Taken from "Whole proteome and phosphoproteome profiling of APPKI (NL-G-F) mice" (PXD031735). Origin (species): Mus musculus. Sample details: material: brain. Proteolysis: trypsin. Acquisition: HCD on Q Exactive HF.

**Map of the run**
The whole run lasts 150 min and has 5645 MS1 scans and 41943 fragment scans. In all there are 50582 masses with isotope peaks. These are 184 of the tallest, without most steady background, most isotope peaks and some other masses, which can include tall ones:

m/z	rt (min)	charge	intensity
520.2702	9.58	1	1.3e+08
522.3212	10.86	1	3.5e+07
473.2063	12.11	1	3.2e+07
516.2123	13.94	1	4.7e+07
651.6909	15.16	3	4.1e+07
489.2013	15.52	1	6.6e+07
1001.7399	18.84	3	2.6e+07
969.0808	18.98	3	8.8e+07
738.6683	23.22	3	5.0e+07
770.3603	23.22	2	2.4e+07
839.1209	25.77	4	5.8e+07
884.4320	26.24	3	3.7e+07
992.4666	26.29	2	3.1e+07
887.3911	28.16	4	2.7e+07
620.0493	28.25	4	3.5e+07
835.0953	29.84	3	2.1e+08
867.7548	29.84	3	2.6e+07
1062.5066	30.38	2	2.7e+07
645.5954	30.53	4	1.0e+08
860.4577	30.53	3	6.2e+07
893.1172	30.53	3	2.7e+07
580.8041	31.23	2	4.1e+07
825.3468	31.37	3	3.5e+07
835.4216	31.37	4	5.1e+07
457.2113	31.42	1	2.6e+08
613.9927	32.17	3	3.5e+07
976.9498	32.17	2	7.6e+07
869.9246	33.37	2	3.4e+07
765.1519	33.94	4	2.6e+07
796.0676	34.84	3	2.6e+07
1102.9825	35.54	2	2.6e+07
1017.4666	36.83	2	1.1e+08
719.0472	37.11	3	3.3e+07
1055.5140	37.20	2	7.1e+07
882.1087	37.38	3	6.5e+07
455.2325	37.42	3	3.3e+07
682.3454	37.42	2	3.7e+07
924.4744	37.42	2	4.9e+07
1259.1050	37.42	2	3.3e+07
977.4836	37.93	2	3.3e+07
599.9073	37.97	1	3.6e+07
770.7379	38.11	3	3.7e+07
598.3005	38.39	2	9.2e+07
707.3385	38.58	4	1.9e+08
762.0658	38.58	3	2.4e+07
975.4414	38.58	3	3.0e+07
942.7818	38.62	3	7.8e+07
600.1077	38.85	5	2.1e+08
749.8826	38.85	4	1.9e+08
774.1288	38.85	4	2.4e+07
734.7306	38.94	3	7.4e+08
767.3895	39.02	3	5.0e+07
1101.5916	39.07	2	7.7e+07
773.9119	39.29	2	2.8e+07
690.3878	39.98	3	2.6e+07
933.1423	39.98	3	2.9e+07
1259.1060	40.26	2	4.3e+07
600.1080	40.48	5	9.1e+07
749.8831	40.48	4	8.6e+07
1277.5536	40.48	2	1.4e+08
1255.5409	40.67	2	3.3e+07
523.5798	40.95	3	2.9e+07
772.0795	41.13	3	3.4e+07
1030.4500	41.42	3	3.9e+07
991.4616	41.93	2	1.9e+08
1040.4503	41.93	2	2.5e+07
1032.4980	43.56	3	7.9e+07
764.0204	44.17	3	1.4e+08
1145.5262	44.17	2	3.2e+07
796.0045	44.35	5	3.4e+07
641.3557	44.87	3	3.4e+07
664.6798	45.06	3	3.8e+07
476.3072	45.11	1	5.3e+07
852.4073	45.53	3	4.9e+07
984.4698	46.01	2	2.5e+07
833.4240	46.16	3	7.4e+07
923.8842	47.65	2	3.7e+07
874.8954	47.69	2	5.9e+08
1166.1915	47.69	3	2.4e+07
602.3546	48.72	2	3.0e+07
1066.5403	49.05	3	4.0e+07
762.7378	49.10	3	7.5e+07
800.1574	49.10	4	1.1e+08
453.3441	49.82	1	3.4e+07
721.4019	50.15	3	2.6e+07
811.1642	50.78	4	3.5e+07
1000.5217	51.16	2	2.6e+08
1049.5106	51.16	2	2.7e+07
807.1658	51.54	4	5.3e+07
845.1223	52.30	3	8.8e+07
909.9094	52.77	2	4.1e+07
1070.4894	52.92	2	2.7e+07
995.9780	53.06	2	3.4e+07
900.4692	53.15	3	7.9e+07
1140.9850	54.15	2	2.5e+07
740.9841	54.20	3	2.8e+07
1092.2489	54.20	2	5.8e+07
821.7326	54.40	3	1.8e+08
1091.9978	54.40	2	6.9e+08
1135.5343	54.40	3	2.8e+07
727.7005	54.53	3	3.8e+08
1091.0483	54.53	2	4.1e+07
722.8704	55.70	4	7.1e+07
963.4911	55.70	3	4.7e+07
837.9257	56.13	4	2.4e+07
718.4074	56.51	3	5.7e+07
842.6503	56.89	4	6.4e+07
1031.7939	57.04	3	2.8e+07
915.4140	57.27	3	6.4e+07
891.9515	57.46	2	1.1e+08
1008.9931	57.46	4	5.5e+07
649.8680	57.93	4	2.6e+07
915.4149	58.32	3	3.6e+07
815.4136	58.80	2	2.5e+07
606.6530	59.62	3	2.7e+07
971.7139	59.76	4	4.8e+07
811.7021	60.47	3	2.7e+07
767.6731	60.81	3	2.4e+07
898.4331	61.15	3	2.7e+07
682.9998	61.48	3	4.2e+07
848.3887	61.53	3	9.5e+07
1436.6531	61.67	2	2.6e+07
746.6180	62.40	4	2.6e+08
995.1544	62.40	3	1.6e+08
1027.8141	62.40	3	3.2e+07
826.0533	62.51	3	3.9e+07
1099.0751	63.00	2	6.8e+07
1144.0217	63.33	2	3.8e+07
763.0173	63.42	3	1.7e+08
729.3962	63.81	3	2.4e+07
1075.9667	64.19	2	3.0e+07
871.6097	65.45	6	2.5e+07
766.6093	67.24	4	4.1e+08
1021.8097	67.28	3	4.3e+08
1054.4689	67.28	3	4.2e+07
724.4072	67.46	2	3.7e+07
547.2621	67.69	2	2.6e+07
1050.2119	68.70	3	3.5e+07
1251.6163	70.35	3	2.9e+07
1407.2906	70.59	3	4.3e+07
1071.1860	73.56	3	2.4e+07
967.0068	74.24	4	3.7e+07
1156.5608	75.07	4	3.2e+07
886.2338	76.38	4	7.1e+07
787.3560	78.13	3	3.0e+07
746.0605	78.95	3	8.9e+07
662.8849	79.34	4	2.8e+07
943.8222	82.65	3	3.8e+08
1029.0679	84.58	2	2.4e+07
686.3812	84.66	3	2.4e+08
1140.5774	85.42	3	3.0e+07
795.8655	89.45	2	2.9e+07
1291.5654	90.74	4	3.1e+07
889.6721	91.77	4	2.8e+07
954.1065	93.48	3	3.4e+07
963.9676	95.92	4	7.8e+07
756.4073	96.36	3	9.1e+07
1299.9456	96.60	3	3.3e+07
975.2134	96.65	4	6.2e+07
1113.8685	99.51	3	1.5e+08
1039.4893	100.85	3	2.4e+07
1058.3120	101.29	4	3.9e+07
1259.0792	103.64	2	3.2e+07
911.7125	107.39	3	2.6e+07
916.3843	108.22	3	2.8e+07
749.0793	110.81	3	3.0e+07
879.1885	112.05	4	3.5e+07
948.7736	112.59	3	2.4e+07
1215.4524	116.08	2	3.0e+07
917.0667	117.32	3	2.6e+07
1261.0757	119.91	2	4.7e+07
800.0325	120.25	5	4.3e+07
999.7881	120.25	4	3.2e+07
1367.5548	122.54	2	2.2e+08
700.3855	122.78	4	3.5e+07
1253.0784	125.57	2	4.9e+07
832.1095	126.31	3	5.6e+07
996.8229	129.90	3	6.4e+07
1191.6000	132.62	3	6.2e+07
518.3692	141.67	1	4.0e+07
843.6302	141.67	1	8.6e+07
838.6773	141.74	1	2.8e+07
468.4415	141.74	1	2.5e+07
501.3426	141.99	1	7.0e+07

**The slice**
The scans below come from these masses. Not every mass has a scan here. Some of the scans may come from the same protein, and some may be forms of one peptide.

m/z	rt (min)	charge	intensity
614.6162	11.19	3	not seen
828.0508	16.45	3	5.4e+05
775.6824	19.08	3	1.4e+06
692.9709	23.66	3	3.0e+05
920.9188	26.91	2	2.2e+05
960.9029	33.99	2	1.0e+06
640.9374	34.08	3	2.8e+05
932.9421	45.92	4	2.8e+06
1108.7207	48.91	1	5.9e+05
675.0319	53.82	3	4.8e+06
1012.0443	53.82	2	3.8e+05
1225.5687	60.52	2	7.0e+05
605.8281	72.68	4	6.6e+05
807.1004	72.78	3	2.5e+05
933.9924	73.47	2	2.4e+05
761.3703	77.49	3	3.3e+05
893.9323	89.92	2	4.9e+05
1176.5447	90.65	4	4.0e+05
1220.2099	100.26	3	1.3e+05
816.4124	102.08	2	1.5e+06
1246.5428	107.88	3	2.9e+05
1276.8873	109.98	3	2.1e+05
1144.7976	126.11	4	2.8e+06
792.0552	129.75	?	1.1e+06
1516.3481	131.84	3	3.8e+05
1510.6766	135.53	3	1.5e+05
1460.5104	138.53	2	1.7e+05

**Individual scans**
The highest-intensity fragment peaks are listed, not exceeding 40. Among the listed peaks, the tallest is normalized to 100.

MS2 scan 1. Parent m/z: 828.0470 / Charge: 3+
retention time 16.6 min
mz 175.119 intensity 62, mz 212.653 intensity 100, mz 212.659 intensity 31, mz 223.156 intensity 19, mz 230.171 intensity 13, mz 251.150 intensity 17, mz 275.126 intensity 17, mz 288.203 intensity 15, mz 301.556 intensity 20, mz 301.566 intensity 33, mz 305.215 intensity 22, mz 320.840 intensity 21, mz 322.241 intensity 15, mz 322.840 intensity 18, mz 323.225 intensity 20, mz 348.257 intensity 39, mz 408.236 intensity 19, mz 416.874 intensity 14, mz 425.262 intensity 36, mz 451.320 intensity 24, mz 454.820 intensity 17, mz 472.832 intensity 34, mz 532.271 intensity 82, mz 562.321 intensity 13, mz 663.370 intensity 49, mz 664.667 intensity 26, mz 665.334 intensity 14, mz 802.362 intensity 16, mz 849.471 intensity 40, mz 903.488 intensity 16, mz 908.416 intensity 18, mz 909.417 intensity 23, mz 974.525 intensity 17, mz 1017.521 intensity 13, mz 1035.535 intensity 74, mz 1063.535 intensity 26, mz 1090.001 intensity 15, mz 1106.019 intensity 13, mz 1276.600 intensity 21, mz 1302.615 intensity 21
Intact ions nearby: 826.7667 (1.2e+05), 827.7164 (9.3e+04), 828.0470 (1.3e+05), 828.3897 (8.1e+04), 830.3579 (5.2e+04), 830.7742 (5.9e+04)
Peak assignments: 175.119 y1+, 288.203 y2+, 305.215 whole tag, 408.236 y3-NH3+, 425.262 y3+, 532.271 b6++, 562.321 y4+, 663.370 y5+, 849.471 y7+, 1017.521 y9-H2O+, 1035.535 y9+, 1063.535 b6+
Putative peptide: (+304.21)-REEQTDT(+79.97)SDGESVTHHIR picked at isotope +1
Chance of being right: 0.50
Competing matches: (+304.21)-REEQTDTS(+79.97)DGESVTHHIR picked at isotope +1 0.40
The doubt is over which residue is modified.

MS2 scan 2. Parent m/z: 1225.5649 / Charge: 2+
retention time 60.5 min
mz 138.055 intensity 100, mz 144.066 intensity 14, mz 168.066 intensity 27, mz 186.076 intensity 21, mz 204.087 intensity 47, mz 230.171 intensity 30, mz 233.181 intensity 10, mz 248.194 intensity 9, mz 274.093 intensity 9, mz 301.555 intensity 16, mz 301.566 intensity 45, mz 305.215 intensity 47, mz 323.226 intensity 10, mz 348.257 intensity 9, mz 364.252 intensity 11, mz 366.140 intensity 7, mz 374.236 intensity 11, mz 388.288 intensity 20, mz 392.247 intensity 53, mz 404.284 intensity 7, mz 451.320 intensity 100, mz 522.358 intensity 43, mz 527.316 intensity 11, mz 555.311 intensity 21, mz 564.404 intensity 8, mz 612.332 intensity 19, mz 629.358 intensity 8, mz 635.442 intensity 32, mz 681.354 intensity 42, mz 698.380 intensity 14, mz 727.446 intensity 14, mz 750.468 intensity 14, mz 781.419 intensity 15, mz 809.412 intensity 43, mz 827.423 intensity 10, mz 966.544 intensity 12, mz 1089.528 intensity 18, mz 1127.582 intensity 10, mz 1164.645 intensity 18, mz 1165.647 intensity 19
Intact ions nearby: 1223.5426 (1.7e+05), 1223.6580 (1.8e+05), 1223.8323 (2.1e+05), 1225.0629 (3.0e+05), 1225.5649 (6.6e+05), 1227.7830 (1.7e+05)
Peak assignments: 305.215 whole tag, 364.252 a1+, 392.247 b1+, 451.320 y1+, 522.358 y2+, 527.316 a2+, 555.311 b2+, 612.332 b3+, 635.442 y3+, 681.354 b4-H3PO4+, 750.468 y4+, 809.412 b5-H3PO4+, 966.544 y6+, 1164.645 y8+, 1165.647 y8+ M+1
Putative peptide: (+304.21)-SYGS(+79.97)QPNS(+79.97)PTSEDLAK(+304.21) picked at isotope +1
Chance of being right: 0.95

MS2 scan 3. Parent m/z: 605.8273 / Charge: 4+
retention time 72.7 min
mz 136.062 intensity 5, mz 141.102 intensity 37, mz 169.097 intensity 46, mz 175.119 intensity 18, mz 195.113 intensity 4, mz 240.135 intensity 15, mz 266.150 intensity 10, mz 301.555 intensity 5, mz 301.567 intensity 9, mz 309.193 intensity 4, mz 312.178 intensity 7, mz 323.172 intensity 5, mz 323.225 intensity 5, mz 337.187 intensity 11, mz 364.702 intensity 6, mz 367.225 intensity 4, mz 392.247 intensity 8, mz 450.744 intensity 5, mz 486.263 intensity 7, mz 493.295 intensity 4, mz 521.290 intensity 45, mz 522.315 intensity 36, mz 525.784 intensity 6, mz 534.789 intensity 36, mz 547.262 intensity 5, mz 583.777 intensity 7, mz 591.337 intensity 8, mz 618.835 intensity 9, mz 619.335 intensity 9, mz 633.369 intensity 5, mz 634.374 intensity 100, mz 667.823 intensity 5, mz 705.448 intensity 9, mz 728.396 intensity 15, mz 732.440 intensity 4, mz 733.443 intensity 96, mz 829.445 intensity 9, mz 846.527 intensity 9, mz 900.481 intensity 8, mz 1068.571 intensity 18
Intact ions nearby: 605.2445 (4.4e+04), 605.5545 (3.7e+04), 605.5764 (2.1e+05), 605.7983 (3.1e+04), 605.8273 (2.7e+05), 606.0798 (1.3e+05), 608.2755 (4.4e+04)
Peak assignments: 141.102 int AP-CO, 169.097 int AP, 175.119 y1+, 240.135 int APA, 266.150 int PAP, 312.178 y2+, 337.187 int APAP, 364.702 y6-H3PO4++, 392.247 b1+, 450.744 y8-H3PO4++, 486.263 y9-H3PO4++, 493.295 a2+, 521.290 b2+, 522.315 y4+, 534.789 y10-H3PO4++, 583.777 y10++, 591.337 y5-H3PO4+, 618.835 y12-H3PO4++, 619.335 y12-H3PO4++ M+1, 634.374 b3+, 667.823 y12++, 705.448 a4+, 728.396 y6-H3PO4+, 733.443 b4+, 829.445 y7-H3PO4+, 846.527 b5+, 900.481 y8-H3PO4+, 1068.571 y10-H3PO4+
Putative peptide: (+304.21)-SELVLAPAPAPAATHS(+79.97)PLHR picked at isotope +1
Chance of being right: 0.99

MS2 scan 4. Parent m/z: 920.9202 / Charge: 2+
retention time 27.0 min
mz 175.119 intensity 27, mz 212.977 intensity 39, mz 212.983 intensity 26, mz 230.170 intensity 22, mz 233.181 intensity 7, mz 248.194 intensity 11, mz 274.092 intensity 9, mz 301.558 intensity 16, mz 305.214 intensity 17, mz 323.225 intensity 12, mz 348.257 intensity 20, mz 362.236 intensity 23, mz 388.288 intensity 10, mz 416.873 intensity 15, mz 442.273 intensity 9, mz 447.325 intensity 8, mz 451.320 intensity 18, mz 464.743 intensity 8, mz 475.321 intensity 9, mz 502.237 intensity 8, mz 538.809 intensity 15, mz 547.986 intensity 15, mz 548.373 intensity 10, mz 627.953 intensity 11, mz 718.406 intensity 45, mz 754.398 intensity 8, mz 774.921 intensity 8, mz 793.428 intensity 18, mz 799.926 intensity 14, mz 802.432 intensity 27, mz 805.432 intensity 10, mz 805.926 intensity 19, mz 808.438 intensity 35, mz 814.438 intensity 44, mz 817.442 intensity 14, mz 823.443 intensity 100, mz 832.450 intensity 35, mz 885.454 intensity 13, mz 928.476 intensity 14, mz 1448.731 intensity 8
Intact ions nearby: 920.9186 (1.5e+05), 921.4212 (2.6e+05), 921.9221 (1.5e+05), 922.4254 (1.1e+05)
Peak assignments: 175.119 y1+, 305.214 whole tag, 362.236 b1+, 447.325 a2+, 475.321 b2+, 718.406 b4+
Putative peptide: (+304.21)-GLQDGLRS(+79.97)SSNS(+79.97)R
Chance of being right: 0.20
Competing matches: (+304.21)-GLQDGLRSS(+79.97)SNS(+79.97)R 0.20; (+304.21)-GLQDGLRSSS(+79.97)NS(+79.97)R 0.15; (+304.21)-GLQDGLRSS(+79.97)S(+79.97)NSR 0.10; other 0.35
The doubt is over which residue is modified.

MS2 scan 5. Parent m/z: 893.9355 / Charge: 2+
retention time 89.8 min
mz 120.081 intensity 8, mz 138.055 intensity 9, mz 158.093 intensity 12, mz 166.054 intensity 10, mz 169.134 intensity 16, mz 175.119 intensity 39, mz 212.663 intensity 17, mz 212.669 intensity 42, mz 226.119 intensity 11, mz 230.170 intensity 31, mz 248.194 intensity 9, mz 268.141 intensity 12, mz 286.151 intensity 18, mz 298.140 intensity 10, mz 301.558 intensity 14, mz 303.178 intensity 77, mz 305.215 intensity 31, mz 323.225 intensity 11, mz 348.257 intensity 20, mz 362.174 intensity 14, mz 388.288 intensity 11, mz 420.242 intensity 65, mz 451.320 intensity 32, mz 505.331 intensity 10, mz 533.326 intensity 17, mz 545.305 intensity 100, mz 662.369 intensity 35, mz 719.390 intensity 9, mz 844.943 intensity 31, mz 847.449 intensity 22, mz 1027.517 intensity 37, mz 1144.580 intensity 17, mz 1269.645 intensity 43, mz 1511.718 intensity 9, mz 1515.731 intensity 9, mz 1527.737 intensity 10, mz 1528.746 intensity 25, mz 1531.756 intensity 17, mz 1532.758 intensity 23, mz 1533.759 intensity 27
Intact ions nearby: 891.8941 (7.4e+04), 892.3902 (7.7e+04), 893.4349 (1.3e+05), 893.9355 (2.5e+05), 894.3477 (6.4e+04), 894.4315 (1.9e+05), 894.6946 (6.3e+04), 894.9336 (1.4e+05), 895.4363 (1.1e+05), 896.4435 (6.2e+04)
Peak assignments: 158.093 y1-NH3+, 175.119 y1+, 286.151 y2-NH3+, 303.178 y2+, 305.215 whole tag, 420.242 b1+, 505.331 a2+, 533.326 b2+, 545.305 y4+, 662.369 b3+, 719.390 b4+, 844.943 parent-H3PO4++, 847.449 b5+, 1027.517 y9-H3PO4+, 1144.580 b8-H3PO4+, 1269.645 y11-H3PO4+
Putative peptide: (+304.21)-DLEGQLS(+79.97)DLEQR
Chance of being right: 0.99

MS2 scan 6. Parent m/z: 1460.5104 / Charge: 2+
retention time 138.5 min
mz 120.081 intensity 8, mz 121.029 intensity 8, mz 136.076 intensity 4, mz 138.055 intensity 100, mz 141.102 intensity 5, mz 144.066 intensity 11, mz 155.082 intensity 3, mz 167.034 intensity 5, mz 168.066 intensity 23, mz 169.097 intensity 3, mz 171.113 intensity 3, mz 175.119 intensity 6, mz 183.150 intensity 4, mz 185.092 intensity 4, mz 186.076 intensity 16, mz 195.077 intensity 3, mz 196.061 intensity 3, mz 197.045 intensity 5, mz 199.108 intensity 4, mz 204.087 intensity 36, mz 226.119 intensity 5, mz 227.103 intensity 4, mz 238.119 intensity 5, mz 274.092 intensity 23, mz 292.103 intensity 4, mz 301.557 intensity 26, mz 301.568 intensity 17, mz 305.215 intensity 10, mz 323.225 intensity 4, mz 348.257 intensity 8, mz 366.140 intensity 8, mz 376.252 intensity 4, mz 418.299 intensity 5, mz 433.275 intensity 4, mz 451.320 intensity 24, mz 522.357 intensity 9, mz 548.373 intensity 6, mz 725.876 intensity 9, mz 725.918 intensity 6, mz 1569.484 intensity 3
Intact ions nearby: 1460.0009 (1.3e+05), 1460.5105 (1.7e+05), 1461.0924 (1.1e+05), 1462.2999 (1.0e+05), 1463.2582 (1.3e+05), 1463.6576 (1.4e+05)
Peak assignments: none made
Putative peptide: not identified

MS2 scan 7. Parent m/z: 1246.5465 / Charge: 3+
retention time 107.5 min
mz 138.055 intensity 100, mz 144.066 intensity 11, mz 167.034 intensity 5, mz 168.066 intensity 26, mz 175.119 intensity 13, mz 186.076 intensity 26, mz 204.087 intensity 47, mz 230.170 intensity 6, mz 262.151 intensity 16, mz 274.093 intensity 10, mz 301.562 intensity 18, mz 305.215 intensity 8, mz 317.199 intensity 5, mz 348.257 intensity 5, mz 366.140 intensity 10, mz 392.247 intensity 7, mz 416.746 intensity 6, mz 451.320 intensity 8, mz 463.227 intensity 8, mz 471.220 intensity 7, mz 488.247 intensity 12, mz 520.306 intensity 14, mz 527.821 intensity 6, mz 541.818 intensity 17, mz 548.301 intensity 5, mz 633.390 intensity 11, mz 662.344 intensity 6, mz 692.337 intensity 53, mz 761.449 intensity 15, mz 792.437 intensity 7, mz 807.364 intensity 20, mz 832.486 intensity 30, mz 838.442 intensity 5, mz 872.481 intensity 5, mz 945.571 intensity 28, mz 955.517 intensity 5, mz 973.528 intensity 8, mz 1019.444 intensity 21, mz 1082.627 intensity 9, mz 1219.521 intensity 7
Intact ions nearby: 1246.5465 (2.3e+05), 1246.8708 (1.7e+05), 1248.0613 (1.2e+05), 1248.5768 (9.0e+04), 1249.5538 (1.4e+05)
Peak assignments: 175.119 y1+, 262.151 y2+, 305.215 whole tag, 392.247 b1+, 471.220 y4-NH3+, 488.247 y4+, 520.306 b2+, 541.818 b7++, 633.390 b3+, 692.337 y6+, 761.449 b4+, 807.364 y7+, 832.486 b5+, 945.571 b6+, 1019.444 y9+, 1082.627 b7+, 1219.521 y11+
Putative peptide: (+304.21)-SQLQALHIGM(+15.99)DS(+79.97)SSIGS(+79.97)GPGDAEPDDGFPESR
Chance of being right: 0.20
Competing matches: (+304.21)-SQLQALHIGM(+15.99)DSS(+79.97)SIGS(+79.97)GPGDAEPDDGFPESR 0.15; (+304.21)-SQLQALHIGM(+15.99)DSSS(+79.97)IGS(+79.97)GPGDAEPDDGFPESR 0.15; (+304.21)-SQLQALHIGM(+15.99)DS(+79.97)SS(+79.97)IGSGPGDAEPDDGFPESR 0.15; other 0.35
The doubt is over which residue is modified.

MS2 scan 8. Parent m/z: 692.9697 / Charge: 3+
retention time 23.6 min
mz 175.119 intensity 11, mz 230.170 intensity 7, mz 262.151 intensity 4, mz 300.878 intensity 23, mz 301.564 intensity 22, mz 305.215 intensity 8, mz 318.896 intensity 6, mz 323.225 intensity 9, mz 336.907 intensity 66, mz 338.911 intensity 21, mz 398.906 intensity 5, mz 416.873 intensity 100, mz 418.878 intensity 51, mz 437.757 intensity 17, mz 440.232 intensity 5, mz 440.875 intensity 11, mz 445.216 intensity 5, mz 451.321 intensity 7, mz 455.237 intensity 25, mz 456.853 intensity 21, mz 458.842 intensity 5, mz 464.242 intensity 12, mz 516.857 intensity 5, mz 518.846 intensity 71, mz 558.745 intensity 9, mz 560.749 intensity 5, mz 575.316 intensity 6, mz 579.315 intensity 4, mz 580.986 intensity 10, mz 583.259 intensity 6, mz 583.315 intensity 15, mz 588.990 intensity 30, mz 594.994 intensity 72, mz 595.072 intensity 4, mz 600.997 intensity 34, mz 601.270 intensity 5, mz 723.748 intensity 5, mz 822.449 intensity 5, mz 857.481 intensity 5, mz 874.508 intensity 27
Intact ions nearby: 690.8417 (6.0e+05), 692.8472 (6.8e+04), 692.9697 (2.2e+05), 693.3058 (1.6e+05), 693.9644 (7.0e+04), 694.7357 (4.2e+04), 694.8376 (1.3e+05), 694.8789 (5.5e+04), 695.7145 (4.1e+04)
Peak assignments: 175.119 y1+, 262.151 y2+, 305.215 whole tag, 437.757 b5++, 445.216 y4-H3PO4+, 723.748 y11++, 857.481 b5-NH3+, 874.508 b5+
Putative peptide: (+304.21)-RGLQDGLRS(+79.97)S(+79.97)S(+79.97)NSR
Chance of being right: 0.65
Competing matches: (+304.21)-RGLQDGLRS(+79.97)S(+79.97)SNS(+79.97)R 0.10; other 0.25
The doubt is over which residue is modified.

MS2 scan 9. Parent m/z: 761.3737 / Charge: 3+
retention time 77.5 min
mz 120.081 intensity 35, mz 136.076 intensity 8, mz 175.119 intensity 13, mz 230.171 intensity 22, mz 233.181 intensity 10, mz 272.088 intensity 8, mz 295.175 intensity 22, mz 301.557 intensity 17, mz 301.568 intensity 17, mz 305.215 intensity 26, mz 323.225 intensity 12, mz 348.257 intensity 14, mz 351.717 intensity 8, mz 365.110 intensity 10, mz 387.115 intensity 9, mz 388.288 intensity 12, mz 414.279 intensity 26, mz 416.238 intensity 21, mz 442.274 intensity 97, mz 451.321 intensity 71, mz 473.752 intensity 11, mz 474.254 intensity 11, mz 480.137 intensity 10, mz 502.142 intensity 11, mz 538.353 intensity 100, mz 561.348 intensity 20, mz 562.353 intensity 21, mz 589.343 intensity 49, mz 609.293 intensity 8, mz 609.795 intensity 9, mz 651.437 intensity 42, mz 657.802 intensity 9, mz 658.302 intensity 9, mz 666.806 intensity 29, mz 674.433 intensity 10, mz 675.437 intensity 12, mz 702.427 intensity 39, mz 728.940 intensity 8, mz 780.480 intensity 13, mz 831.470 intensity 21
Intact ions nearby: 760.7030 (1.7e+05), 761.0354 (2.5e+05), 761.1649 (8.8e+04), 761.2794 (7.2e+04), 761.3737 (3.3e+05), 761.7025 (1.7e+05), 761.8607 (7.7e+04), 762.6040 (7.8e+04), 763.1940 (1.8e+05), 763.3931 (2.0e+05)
Peak assignments: 120.081 immonium F, 295.175 b2++, 305.215 whole tag, 351.717 b3++, 414.279 a1+, 416.238 b4++, 442.274 b1+, 451.321 y1+, 473.752 b5++, 474.254 b5++ M+1, 538.353 y2+, 561.348 a2+, 562.353 a2+ M+1, 589.343 b2+, 609.293 b8-H3PO4++, 609.795 b8-H3PO4++ M+1, 651.437 y3+, 666.806 b9-H3PO4++, 674.433 a3+, 675.437 a3+ M+1, 702.427 b3+, 780.480 y4+, 831.470 b4+
Putative peptide: (+304.21)-HFLEDS(+79.97)SDDAELSK(+304.21) picked at isotope +1
Chance of being right: 0.55
Competing matches: (+304.21)-HFLEDSS(+79.97)DDAELSK(+304.21) picked at isotope +1 0.40
The doubt is over which residue is modified.

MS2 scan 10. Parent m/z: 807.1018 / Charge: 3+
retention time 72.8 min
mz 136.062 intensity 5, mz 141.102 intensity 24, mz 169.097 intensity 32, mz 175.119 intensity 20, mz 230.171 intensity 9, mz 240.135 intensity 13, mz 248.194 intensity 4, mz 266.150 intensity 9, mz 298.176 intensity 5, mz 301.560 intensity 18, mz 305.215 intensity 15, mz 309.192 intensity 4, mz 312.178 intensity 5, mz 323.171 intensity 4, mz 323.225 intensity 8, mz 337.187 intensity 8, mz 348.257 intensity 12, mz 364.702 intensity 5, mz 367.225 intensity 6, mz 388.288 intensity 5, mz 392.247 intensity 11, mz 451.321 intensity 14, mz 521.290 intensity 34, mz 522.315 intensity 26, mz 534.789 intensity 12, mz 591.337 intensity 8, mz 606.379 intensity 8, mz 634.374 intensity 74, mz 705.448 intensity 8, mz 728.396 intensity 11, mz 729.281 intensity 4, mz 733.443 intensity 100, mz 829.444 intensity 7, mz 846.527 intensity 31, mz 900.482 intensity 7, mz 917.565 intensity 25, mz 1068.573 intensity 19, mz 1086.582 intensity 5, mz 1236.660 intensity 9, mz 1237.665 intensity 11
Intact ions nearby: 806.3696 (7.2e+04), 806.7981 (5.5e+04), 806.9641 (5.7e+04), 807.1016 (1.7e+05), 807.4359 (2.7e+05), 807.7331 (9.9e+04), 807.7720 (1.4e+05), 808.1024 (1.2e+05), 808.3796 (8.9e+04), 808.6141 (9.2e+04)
Peak assignments: 141.102 int AP-CO, 169.097 int AP, 175.119 y1+, 240.135 int APA, 266.150 int PAP, 305.215 whole tag, 312.178 y2+, 337.187 int APAP, 364.702 y6-H3PO4++, 392.247 b1+, 521.290 b2+, 522.315 y4+, 534.789 y10-H3PO4++, 591.337 y5-H3PO4+, 606.379 a3+, 634.374 b3+, 705.448 a4+, 728.396 y6-H3PO4+, 733.443 b4+, 829.444 y7-H3PO4+, 846.527 b5+, 900.482 y8-H3PO4+, 917.565 b6+, 1068.573 y10-H3PO4+, 1236.660 y12-H3PO4+, 1237.665 y12-H3PO4+ M+1
Putative peptide: (+304.21)-SELVLAPAPAPAATHS(+79.97)PLHR
Chance of being right: 0.99

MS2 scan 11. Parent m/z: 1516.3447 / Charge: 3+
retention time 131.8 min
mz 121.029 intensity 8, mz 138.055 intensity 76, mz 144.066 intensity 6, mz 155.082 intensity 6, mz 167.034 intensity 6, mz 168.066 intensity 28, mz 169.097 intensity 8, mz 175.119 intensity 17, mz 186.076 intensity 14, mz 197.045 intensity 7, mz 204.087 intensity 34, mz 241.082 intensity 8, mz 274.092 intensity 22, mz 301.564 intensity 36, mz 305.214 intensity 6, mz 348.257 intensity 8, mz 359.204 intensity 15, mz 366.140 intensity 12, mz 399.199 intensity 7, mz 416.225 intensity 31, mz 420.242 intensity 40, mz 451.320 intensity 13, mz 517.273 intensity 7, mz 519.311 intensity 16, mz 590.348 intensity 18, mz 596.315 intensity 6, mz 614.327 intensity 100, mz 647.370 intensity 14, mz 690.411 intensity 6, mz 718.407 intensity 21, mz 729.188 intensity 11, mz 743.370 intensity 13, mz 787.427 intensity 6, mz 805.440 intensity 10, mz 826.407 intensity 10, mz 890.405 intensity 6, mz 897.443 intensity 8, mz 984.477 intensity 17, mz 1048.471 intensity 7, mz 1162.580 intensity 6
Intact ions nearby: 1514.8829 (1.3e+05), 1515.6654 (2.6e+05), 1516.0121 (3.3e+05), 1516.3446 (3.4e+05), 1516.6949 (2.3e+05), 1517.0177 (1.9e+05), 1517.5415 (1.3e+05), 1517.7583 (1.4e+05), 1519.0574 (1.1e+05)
Peak assignments: 155.082 int GP, 169.097 int PA, 175.119 y1+, 305.214 whole tag, 359.204 y3+, 399.199 y4-NH3+, 416.225 y4+, 420.242 b1+, 517.273 y5+, 519.311 b2+, 590.348 b3+, 596.315 y6-H2O+, 614.327 y6+, 647.370 b4+, 690.411 a5+, 718.407 b5+, 743.370 y7+, 787.427 b6-H2O+, 805.440 b6+, 826.407 y8-CH4SO+, 890.405 y8+, 897.443 y9-CH4SO+, 984.477 y10-CH4SO+, 1048.471 y10+, 1162.580 b9+
Putative peptide: (+304.21)-DVAGASWGNVSGEEEEEEDGPAVLVEQLT(+79.97)DSAM(+15.99)EPTGPSR picked at isotope +2
Chance of being right: 0.45
Competing matches: (+304.21)-DVAGASWGNVS(+79.97)GEEEEEEDGPAVLVEQLTDSAM(+15.99)EPTGPSR picked at isotope +2 0.40; other 0.15
The doubt is over which residue is modified.

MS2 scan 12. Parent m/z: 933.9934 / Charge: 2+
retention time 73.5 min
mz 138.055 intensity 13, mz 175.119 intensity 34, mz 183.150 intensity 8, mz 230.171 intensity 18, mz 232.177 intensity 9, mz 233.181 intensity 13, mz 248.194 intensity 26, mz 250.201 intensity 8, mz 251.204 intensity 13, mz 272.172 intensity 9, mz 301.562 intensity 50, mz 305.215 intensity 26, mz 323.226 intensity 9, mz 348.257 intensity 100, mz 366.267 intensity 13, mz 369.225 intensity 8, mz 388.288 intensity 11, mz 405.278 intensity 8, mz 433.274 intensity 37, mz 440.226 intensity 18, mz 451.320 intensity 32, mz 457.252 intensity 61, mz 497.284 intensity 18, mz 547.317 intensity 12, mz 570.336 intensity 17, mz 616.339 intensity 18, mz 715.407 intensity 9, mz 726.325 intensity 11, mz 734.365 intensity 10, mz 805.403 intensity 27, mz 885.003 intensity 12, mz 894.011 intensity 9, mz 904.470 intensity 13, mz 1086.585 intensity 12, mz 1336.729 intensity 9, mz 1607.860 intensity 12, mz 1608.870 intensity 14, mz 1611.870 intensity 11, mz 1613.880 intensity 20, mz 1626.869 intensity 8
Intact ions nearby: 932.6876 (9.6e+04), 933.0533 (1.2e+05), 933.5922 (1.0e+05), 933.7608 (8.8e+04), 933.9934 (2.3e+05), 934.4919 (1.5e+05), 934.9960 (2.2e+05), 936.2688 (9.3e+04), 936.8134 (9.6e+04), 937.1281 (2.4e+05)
Peak assignments: 175.119 y1+, 305.215 whole tag, 405.278 a1+, 433.274 b1+, 440.226 y4-NH3+, 457.252 y4+, 547.317 b2+, 570.336 y5+, 616.339 b3-H3PO4+, 715.407 b4-H3PO4+, 885.003 parent-H3PO4++, 1086.585 b8-H3PO4+, 1336.729 y13-H3PO4+
Putative peptide: (+304.21)-QNS(+79.97)VNSGILLPANR
Chance of being right: 0.85
Competing matches: (+304.21)-QNSVNS(+79.97)GILLPANR 0.10
The doubt is over which residue is modified.

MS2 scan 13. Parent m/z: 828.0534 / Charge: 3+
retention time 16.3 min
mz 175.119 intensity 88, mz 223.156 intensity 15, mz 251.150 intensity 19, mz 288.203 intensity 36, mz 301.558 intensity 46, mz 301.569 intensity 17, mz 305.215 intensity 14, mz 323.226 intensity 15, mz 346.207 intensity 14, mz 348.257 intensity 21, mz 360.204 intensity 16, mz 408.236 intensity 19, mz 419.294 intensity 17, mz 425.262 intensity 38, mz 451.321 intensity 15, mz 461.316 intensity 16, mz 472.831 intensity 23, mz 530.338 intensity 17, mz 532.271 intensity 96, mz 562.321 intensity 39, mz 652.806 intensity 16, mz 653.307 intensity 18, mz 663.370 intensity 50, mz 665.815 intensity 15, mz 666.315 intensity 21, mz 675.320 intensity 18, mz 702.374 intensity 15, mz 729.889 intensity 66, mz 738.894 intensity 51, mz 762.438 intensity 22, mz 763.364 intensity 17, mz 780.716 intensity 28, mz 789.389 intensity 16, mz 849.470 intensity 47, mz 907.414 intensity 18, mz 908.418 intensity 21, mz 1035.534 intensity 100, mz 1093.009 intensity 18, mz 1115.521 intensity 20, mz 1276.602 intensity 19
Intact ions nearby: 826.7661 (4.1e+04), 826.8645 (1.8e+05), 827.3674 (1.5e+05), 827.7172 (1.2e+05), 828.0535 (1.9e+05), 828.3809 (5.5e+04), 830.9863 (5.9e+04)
Peak assignments: 175.119 y1+, 223.156 int HI-CO, 251.150 int HI, 288.203 y2+, 305.215 whole tag, 360.204 b3++, 408.236 y3-NH3+, 425.262 y3+, 461.316 b1+, 532.271 b6++, 562.321 y4+, 663.370 y5+, 702.374 b3-NH3+, 762.438 y6+, 849.470 y7+, 1035.534 y9+
Putative peptide: (+304.21)-REEQTDT(+79.97)SDGESVTHHIR picked at isotope +1
Chance of being right: 0.70
Competing matches: (+304.21)-REEQTDTS(+79.97)DGESVTHHIR picked at isotope +1 0.25
The doubt is over which residue is modified.

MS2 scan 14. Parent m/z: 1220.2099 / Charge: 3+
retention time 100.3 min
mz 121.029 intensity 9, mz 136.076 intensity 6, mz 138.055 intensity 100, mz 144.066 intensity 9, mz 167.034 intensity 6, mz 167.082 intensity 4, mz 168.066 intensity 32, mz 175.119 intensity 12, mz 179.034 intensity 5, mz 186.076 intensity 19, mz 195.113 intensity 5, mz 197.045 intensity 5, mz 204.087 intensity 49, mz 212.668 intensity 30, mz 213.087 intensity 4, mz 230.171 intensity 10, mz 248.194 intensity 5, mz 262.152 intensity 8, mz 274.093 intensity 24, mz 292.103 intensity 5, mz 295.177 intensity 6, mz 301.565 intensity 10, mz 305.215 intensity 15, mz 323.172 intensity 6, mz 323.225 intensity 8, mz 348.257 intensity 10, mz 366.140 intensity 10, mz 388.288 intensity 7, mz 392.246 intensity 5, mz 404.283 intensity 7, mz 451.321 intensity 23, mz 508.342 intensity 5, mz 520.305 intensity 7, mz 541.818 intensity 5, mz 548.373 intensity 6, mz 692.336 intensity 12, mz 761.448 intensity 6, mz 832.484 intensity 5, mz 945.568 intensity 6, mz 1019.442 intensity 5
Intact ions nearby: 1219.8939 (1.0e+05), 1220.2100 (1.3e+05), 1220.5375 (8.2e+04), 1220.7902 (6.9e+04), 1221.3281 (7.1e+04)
Peak assignments: 175.119 y1+, 262.152 y2+, 305.215 whole tag, 392.246 b1+, 520.305 b2+, 541.818 b7++, 692.336 y6+, 761.448 b4+, 832.484 b5+, 945.568 b6+, 1019.442 y9+
Putative peptide: (+304.21)-SQLQALHIGM(+15.99)DSSSIGS(+79.97)GPGDAEPDDGFPESR picked at isotope +1
Chance of being right: 0.25
Competing matches: (+304.21)-SQLQALHIGM(+15.99)DS(+79.97)SSIGSGPGDAEPDDGFPESR picked at isotope +1 0.20; (+304.21)-SQLQALHIGM(+15.99)DSSS(+79.97)IGSGPGDAEPDDGFPESR picked at isotope +1 0.20; (+304.21)-SQLQALHIGM(+15.99)DSS(+79.97)SIGSGPGDAEPDDGFPESR picked at isotope +1 0.20
The doubt is over which residue is modified.

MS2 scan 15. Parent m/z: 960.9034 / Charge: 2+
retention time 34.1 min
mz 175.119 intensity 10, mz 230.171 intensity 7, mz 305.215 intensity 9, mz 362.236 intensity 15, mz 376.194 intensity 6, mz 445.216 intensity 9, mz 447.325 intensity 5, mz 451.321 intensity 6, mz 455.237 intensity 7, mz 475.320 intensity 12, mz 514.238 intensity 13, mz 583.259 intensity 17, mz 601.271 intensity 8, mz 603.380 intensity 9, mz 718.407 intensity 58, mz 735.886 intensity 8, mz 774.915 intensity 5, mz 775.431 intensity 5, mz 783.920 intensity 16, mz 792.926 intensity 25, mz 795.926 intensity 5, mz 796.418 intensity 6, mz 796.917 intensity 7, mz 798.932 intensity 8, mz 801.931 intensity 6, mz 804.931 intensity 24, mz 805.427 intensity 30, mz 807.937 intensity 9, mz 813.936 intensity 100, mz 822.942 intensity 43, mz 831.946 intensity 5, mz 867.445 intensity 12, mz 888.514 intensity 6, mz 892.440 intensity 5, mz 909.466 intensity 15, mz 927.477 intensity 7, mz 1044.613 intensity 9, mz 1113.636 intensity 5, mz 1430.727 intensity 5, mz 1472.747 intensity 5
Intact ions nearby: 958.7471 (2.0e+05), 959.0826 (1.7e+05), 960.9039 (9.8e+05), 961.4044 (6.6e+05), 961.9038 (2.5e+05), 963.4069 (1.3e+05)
Peak assignments: 175.119 y1+, 305.215 whole tag, 362.236 b1+, 376.194 y3+, 445.216 y4-H3PO4+, 447.325 a2+, 475.320 b2+, 603.380 b3+, 718.407 b4+, 775.431 b5+, 888.514 b6+, 1044.613 b7+, 1113.636 b8-H3PO4+
Putative peptide: (+304.21)-GLQDGLRS(+79.97)S(+79.97)S(+79.97)NSR
Chance of being right: 0.90
Competing matches: (+304.21)-GLQDGLRS(+79.97)S(+79.97)SNS(+79.97)R 0.10
The doubt is over which residue is modified.

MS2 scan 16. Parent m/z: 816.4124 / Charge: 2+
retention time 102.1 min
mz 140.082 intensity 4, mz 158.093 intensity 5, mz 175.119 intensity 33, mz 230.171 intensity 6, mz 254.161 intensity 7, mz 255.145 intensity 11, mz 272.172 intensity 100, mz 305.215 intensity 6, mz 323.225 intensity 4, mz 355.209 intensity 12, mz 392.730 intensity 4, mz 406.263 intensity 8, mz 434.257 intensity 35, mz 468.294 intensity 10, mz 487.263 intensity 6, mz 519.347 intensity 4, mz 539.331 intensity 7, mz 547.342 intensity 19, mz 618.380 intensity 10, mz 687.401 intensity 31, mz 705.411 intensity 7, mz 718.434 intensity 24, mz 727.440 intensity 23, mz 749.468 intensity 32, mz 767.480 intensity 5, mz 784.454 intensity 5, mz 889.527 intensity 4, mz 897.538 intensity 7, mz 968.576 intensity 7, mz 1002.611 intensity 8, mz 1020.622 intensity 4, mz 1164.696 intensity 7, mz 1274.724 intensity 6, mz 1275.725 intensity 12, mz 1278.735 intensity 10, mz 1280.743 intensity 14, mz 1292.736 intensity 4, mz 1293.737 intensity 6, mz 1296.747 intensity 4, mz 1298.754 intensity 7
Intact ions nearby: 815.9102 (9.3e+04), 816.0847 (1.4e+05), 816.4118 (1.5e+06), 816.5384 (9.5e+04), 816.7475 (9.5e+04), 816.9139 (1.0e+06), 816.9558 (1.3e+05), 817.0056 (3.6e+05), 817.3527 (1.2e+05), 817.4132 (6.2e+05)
Peak assignments: 158.093 y1-NH3+, 175.119 y1+, 254.161 y2-H2O+, 255.145 y2-NH3+, 272.172 y2+, 305.215 whole tag, 355.209 y3-H3PO4+, 406.263 a1+, 434.257 b1+, 468.294 y4-H3PO4+, 519.347 a2+, 539.331 y5-H3PO4+, 547.342 b2+, 618.380 b3+, 687.401 b4-H3PO4+, 749.468 y7-H3PO4+, 784.454 b5-H3PO4+, 897.538 b6-H3PO4+, 968.576 b7-H3PO4+
Putative peptide: (+304.21)-ELAS(+79.97)PLALT(+79.97)PR
Chance of being right: 0.99

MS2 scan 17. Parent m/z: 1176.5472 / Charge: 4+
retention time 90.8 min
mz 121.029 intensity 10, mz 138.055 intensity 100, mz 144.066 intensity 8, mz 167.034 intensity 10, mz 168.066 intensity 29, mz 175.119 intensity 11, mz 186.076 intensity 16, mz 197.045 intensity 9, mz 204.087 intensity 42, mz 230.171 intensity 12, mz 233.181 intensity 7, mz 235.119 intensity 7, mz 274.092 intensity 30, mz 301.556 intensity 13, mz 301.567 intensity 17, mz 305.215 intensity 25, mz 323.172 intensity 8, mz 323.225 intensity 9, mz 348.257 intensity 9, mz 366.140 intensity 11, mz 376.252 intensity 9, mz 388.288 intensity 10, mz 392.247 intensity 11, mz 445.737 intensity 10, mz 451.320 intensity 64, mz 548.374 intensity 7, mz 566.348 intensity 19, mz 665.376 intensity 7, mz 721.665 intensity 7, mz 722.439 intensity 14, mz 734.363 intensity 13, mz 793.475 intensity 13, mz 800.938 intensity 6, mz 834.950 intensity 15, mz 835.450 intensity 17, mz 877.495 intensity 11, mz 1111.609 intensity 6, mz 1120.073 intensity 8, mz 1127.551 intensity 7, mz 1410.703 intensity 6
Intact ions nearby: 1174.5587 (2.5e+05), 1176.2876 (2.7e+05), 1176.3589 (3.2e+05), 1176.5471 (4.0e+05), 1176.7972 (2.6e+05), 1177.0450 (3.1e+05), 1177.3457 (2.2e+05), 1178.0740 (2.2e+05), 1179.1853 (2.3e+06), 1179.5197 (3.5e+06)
Peak assignments: 305.215 whole tag, 392.247 b1+, 445.737 b6-H3PO4++, 451.320 y1+, 566.348 y2+, 722.439 y4+, 734.363 b5-H3PO4+, 793.475 y5+, 1410.703 y11+
Putative peptide: (+304.21)-SAS(+79.97)SDRIPSGILES(+79.97)PASEANPEGHNHWASSEQDAGVDK(+304.21) picked at isotope +2
Chance of being right: 0.20
Competing matches: (+304.21)-SASS(+79.97)DRIPSGILES(+79.97)PASEANPEGHNHWASSEQDAGVDK(+304.21) picked at isotope +2 0.15; (+304.21)-SAS(+79.97)SDRIPSGILESPAS(+79.97)EANPEGHNHWASSEQDAGVDK(+304.21) picked at isotope +2 0.05; other 0.60
The doubt is over which residue is modified.

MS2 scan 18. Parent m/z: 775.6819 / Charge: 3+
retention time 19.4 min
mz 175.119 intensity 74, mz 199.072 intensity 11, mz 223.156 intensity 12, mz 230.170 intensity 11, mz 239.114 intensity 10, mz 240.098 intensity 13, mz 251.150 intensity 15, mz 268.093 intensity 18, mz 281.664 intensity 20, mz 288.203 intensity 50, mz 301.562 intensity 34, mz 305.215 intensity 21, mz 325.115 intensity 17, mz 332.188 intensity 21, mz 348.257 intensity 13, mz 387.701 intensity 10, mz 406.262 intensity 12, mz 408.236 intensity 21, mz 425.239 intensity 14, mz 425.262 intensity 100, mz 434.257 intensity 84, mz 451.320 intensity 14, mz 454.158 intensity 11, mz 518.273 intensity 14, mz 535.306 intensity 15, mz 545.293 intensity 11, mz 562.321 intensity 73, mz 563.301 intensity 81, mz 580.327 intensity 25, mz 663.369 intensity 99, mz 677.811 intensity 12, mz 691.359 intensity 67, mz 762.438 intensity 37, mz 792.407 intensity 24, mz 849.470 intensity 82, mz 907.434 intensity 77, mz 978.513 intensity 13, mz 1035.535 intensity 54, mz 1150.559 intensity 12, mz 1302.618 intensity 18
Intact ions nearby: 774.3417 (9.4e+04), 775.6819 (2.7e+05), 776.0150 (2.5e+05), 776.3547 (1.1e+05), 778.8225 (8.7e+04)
Peak assignments: 175.119 y1+, 223.156 int HI-CO, 239.114 int TH, 251.150 int HI, 281.664 y4++, 288.203 y2+, 305.215 whole tag, 332.188 y5++, 406.262 a1+, 408.236 y3-NH3+, 425.239 y7++, 425.262 y3+, 434.257 b1+, 518.273 y9++, 535.306 a2+, 545.293 b2-H2O+, 562.321 y4+, 563.301 b2+, 663.369 y5+, 691.359 b3+, 762.438 y6+, 792.407 b4+, 849.470 y7+, 907.434 b5+, 978.513 y8+, 1035.535 y9+, 1150.559 y10+
Putative peptide: (+304.21)-EEQTDTS(+79.97)DGESVTHHIR
Chance of being right: 0.60
Competing matches: (+304.21)-EEQTDT(+79.97)SDGESVTHHIR 0.40
The doubt is over which residue is modified.

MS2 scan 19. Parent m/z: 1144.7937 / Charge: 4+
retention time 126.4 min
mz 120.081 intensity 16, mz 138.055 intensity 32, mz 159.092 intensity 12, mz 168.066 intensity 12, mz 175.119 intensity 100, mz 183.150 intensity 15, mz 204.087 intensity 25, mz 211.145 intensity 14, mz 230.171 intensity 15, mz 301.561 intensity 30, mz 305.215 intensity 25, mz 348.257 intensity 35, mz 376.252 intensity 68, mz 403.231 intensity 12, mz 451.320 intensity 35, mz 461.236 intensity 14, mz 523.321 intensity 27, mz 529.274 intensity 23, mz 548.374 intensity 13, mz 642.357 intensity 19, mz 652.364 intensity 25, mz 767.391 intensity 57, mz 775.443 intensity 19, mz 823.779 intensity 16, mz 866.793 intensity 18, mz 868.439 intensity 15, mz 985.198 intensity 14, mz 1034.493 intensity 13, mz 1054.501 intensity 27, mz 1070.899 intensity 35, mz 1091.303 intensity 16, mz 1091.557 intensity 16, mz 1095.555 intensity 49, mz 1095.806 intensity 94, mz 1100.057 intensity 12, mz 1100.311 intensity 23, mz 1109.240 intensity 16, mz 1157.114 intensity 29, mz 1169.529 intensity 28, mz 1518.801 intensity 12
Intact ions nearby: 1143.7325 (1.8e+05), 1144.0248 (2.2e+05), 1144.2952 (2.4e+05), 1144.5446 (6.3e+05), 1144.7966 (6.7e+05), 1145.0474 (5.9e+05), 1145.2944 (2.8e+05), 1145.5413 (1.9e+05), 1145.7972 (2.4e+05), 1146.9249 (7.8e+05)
Peak assignments: 120.081 immonium F, 175.119 y1+, 183.150 int PL-CO, 211.145 int PL, 305.215 whole tag, 348.257 a1+, 376.252 b1+, 403.231 y3+, 523.321 b2+, 529.274 y5-H3PO4+, 642.357 y6-H3PO4+, 652.364 b3+, 767.391 b4+, 868.439 b5+, 1054.501 b7+, 1169.529 b8+
Putative peptide: (+304.21)-AFEDTADDAGELIEERPPFPAATAPLAQPERGS(+79.97)LGS(+79.97)LDR picked at isotope +2
Chance of being right: 0.90

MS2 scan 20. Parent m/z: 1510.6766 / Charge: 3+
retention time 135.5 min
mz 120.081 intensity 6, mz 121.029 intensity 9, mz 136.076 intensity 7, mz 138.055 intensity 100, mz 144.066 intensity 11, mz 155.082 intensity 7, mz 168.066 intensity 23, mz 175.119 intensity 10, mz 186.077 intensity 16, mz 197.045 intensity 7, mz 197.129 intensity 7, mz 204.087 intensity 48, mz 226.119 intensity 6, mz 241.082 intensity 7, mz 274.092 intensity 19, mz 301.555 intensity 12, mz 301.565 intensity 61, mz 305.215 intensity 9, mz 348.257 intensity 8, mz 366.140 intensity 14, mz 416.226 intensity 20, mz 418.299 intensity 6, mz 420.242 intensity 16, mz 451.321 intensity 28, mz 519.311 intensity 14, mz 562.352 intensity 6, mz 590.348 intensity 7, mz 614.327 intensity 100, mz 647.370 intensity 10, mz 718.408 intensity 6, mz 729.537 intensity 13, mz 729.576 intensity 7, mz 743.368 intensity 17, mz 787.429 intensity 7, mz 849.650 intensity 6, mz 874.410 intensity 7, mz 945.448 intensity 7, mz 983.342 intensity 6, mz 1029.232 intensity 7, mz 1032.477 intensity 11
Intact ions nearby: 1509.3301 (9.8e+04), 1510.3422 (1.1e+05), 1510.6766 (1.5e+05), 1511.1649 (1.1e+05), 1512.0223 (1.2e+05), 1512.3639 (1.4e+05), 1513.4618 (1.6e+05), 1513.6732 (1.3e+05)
Peak assignments: 175.119 y1+, 226.119 int GPA, 305.215 whole tag, 416.226 y4+, 420.242 b1+, 519.311 b2+, 562.352 a3+, 590.348 b3+, 614.327 y6+, 647.370 b4+, 718.408 b5+, 743.368 y7+, 787.429 b6-H3PO4+, 874.410 y8+, 945.448 y9+, 1032.477 y10+
Putative peptide: (+304.21)-DVAGAS(+79.97)WGNVSGEEEEEEDGPAVLVEQLTDSAMEPTGPSR picked at isotope +1
Chance of being right: 0.45
Competing matches: (+304.21)-DVAGASWGNVSGEEEEEEDGPAVLVEQLT(+79.97)DSAMEPTGPSR picked at isotope +1 0.15; (+304.21)-DVAGAS(+79.97)WGN(+0.98)VSGEEEEEEDGPAVLVEQLTDSAMEPTGPSR 0.10; (+304.21)-DVAGASWGNVS(+79.97)GEEEEEEDGPAVLVEQLTDSAMEPTGPSR picked at isotope +1 0.10; other 0.20

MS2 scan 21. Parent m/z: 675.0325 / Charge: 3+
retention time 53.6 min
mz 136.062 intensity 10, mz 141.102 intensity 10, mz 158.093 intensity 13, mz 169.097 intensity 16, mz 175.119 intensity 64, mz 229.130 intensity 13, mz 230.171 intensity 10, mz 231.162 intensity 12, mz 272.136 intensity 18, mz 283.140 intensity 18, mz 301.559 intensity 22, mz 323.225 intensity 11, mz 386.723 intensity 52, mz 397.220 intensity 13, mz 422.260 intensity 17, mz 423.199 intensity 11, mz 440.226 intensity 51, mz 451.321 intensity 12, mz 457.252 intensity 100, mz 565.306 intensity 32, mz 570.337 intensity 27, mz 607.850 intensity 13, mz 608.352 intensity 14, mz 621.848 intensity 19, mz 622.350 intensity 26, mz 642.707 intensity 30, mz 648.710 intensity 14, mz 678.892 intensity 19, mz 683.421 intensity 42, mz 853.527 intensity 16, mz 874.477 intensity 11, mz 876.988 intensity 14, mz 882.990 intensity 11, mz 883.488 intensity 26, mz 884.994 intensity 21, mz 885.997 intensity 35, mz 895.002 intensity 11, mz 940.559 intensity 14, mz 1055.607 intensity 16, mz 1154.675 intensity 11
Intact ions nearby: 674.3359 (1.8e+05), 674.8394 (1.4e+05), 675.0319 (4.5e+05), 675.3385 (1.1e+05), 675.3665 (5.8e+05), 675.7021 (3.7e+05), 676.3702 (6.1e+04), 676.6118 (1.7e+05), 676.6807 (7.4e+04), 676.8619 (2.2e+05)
Compared with scan 12, the neutral mass is about 156.10 Da heavier. The peaks in common include that scan's y1+, y4+ and y5+.
Peak assignments: 141.102 int PA-CO, 158.093 y1-NH3+, 169.097 int PA, 175.119 y1+, 229.130 y4++, 231.162 b1++, 272.136 y2-NH3+, 283.140 int PAN, 386.723 b4-H3PO4++, 440.226 y4-NH3+, 457.252 y4+, 565.306 b8-H3PO4++, 570.337 y5+, 621.848 b9-H3PO4++, 622.350 b9-H3PO4++ M+1, 683.421 y6+, 853.527 y8+, 940.559 y9+
Putative peptide: (+304.21)-RQNS(+79.97)VNSGILLPANR
Chance of being right: 0.99

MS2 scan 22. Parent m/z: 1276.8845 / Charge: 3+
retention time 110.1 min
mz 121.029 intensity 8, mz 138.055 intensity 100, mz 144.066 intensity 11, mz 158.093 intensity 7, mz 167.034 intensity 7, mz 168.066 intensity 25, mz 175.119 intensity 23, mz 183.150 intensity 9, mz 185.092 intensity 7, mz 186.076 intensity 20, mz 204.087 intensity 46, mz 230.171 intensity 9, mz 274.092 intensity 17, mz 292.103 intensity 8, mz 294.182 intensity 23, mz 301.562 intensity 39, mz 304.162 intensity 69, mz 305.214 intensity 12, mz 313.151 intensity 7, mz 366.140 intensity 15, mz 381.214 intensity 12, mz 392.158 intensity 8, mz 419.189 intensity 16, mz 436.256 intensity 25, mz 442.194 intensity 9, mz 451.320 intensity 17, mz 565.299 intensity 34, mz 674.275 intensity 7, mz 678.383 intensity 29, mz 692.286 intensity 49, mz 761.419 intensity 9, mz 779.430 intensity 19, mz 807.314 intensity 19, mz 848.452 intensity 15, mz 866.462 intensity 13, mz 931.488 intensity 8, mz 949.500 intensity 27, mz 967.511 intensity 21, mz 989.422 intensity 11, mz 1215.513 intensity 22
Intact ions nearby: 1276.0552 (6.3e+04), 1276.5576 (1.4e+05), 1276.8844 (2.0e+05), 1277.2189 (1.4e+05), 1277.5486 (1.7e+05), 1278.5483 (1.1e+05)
Peak assignments: 158.093 y1-NH3+, 175.119 y1+, 185.092 int PS, 304.162 y2+, 305.214 whole tag, 313.151 int PSQ, 419.189 y3+, 436.256 b1+, 442.194 int PSQE, 565.299 b2+, 674.275 y6-H2O+, 678.383 b3+, 692.286 y6+, 761.419 b4-H2O+, 779.430 b4+, 807.314 y7+, 848.452 b5-H2O+, 866.462 b5+, 949.500 b6-H2O+, 967.511 b6+, 989.422 y9-H2O+, 1215.513 y11-H2O+
Putative peptide: (+304.21)-MELTSTPSQES(+79.97)AGGDLQS(+79.97)PLTPESIN(+0.98)GTDDER picked at isotope +1
Chance of being right: 0.90

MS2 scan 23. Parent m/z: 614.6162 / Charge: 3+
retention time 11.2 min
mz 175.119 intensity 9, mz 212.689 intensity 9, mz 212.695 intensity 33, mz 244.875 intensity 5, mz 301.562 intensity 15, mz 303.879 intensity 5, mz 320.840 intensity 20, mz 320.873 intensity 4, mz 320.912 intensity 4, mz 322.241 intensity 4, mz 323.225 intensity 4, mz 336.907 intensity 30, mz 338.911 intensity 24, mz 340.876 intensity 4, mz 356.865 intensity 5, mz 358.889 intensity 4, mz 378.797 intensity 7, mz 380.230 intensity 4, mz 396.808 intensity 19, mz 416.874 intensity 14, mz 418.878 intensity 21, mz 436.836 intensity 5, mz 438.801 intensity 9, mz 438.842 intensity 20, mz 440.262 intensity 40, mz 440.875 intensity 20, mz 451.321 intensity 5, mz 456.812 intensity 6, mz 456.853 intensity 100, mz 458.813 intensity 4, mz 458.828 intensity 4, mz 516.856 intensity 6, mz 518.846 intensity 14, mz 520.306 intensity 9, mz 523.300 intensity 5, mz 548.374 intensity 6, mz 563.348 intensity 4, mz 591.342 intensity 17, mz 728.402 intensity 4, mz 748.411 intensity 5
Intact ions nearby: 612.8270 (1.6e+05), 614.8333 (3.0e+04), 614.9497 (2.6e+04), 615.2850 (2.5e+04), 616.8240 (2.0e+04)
Peak assignments: 175.119 y1+, 440.262 y4+, 520.306 b3+, 523.300 y5-H3PO4+, 563.348 a4+, 591.342 b4+, 728.402 b5+, 748.411 y7-H3PO4+
Putative peptide: (+304.21)-GASAHTS(+79.97)PQT(+79.97)PPAR
Chance of being right: 0.70
Competing matches: (+304.21)-GASAHT(+79.97)SPQT(+79.97)PPAR 0.25
The doubt is over which residue is modified.

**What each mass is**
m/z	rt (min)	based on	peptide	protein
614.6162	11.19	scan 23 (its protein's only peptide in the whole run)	(+304.21)-GASAHTS(+79.97)PQT(+79.97)PPAR (site uncertain)	Garnl3 (rests on one peptide)
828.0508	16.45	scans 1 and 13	(+304.21)-REEQTDT(+79.97)SDGESVTHHIR picked at isotope +1 (site uncertain)	Gnl1
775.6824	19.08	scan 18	(+304.21)-EEQTDTS(+79.97)DGESVTHHIR (site uncertain)	Gnl1
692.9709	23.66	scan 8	(+304.21)-RGLQDGLRS(+79.97)S(+79.97)S(+79.97)NSR (uncertain)	Gnl1, if the peptide is right
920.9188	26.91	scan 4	(+304.21)-GLQDGLRS(+79.97)SSNS(+79.97)R (only a guess)	Gnl1, if the peptide is right
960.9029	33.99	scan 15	(+304.21)-GLQDGLRS(+79.97)S(+79.97)S(+79.97)NSR (site uncertain)	Gnl1
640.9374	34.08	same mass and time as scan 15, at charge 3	(+304.21)-GLQDGLRS(+79.97)S(+79.97)S(+79.97)NSR (site uncertain)	Gnl1
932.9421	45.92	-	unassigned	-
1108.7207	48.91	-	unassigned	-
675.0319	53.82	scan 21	(+304.21)-RQNS(+79.97)VNSGILLPANR	Phlpp2
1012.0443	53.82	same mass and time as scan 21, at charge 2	(+304.21)-RQNS(+79.97)VNSGILLPANR	Phlpp2
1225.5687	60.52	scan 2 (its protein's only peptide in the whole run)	(+304.21)-SYGS(+79.97)QPNS(+79.97)PTSEDLAK(+304.21) picked at isotope +1	Cgnl1 (rests on one peptide)
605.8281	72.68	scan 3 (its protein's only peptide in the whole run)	(+304.21)-SELVLAPAPAPAATHS(+79.97)PLHR picked at isotope +1	Sphk2 (rests on one peptide)
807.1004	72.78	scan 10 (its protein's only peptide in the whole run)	(+304.21)-SELVLAPAPAPAATHS(+79.97)PLHR	Sphk2 (rests on one peptide)
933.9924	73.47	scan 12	(+304.21)-QNS(+79.97)VNSGILLPANR (site uncertain)	Phlpp2
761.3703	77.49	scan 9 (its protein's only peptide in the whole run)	(+304.21)-HFLEDS(+79.97)SDDAELSK(+304.21) picked at isotope +1 (site uncertain)	Septin4 (rests on one peptide)
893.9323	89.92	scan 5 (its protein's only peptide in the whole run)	(+304.21)-DLEGQLS(+79.97)DLEQR	Homer1 (rests on one peptide)
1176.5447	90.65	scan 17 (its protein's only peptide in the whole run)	(+304.21)-SAS(+79.97)SDRIPSGILES(+79.97)PASEANPEGHNHWASSEQDAGVDK(+304.21) picked at isotope +2 (only a guess)	Garnl3, if the peptide is right (rests on one peptide)
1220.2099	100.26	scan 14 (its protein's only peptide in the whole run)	(+304.21)-SQLQALHIGM(+15.99)DSSSIGS(+79.97)GPGDAEPDDGFPESR picked at isotope +1 (site uncertain)	Rock2 (rests on one peptide)
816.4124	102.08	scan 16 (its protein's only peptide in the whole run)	(+304.21)-ELAS(+79.97)PLALT(+79.97)PR	Nup210 (rests on one peptide)
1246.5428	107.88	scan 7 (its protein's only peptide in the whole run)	(+304.21)-SQLQALHIGM(+15.99)DS(+79.97)SSIGS(+79.97)GPGDAEPDDGFPESR (only a guess)	Rock2, if the peptide is right (rests on one peptide)
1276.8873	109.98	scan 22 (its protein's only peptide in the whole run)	(+304.21)-MELTSTPSQES(+79.97)AGGDLQS(+79.97)PLTPESIN(+0.98)GTDDER picked at isotope +1	Homer1 (rests on one peptide)
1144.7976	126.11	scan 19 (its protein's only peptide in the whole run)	(+304.21)-AFEDTADDAGELIEERPPFPAATAPLAQPERGS(+79.97)LGS(+79.97)LDR picked at isotope +2	Arvcf (rests on one peptide)
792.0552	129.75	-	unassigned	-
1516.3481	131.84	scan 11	(+304.21)-DVAGASWGNVSGEEEEEEDGPAVLVEQLT(+79.97)DSAM(+15.99)EPTGPSR picked at isotope +2 (site uncertain)	Gnl1
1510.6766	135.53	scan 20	(+304.21)-DVAGAS(+79.97)WGNVSGEEEEEEDGPAVLVEQLTDSAMEPTGPSR picked at isotope +1 (modification uncertain)	Gnl1
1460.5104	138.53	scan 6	unassigned	-

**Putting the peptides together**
- Scans 1, 11, 13, 15, 18 and 20: 4 peptides of Guanine nucleotide-binding protein-like 1 (Gnl1, P36916). These scans cover residues 25-37, 44-61 and 314-353 of its 607 residues. Scans 4 and 8 may belong here too.
- Scans 5 and 22: 2 peptides of Homer protein homolog 1 (Homer1, Q9Z2Y3). These scans cover residues 121-152 and 312-323 of its 366 residues.
- Scans 12 and 21: 2 peptides of PH domain leucine-rich repeat-containing protein phosphatase 2 (Phlpp2, Q8BXA7). These scans cover residues 1204-1218 of its 1320 residues.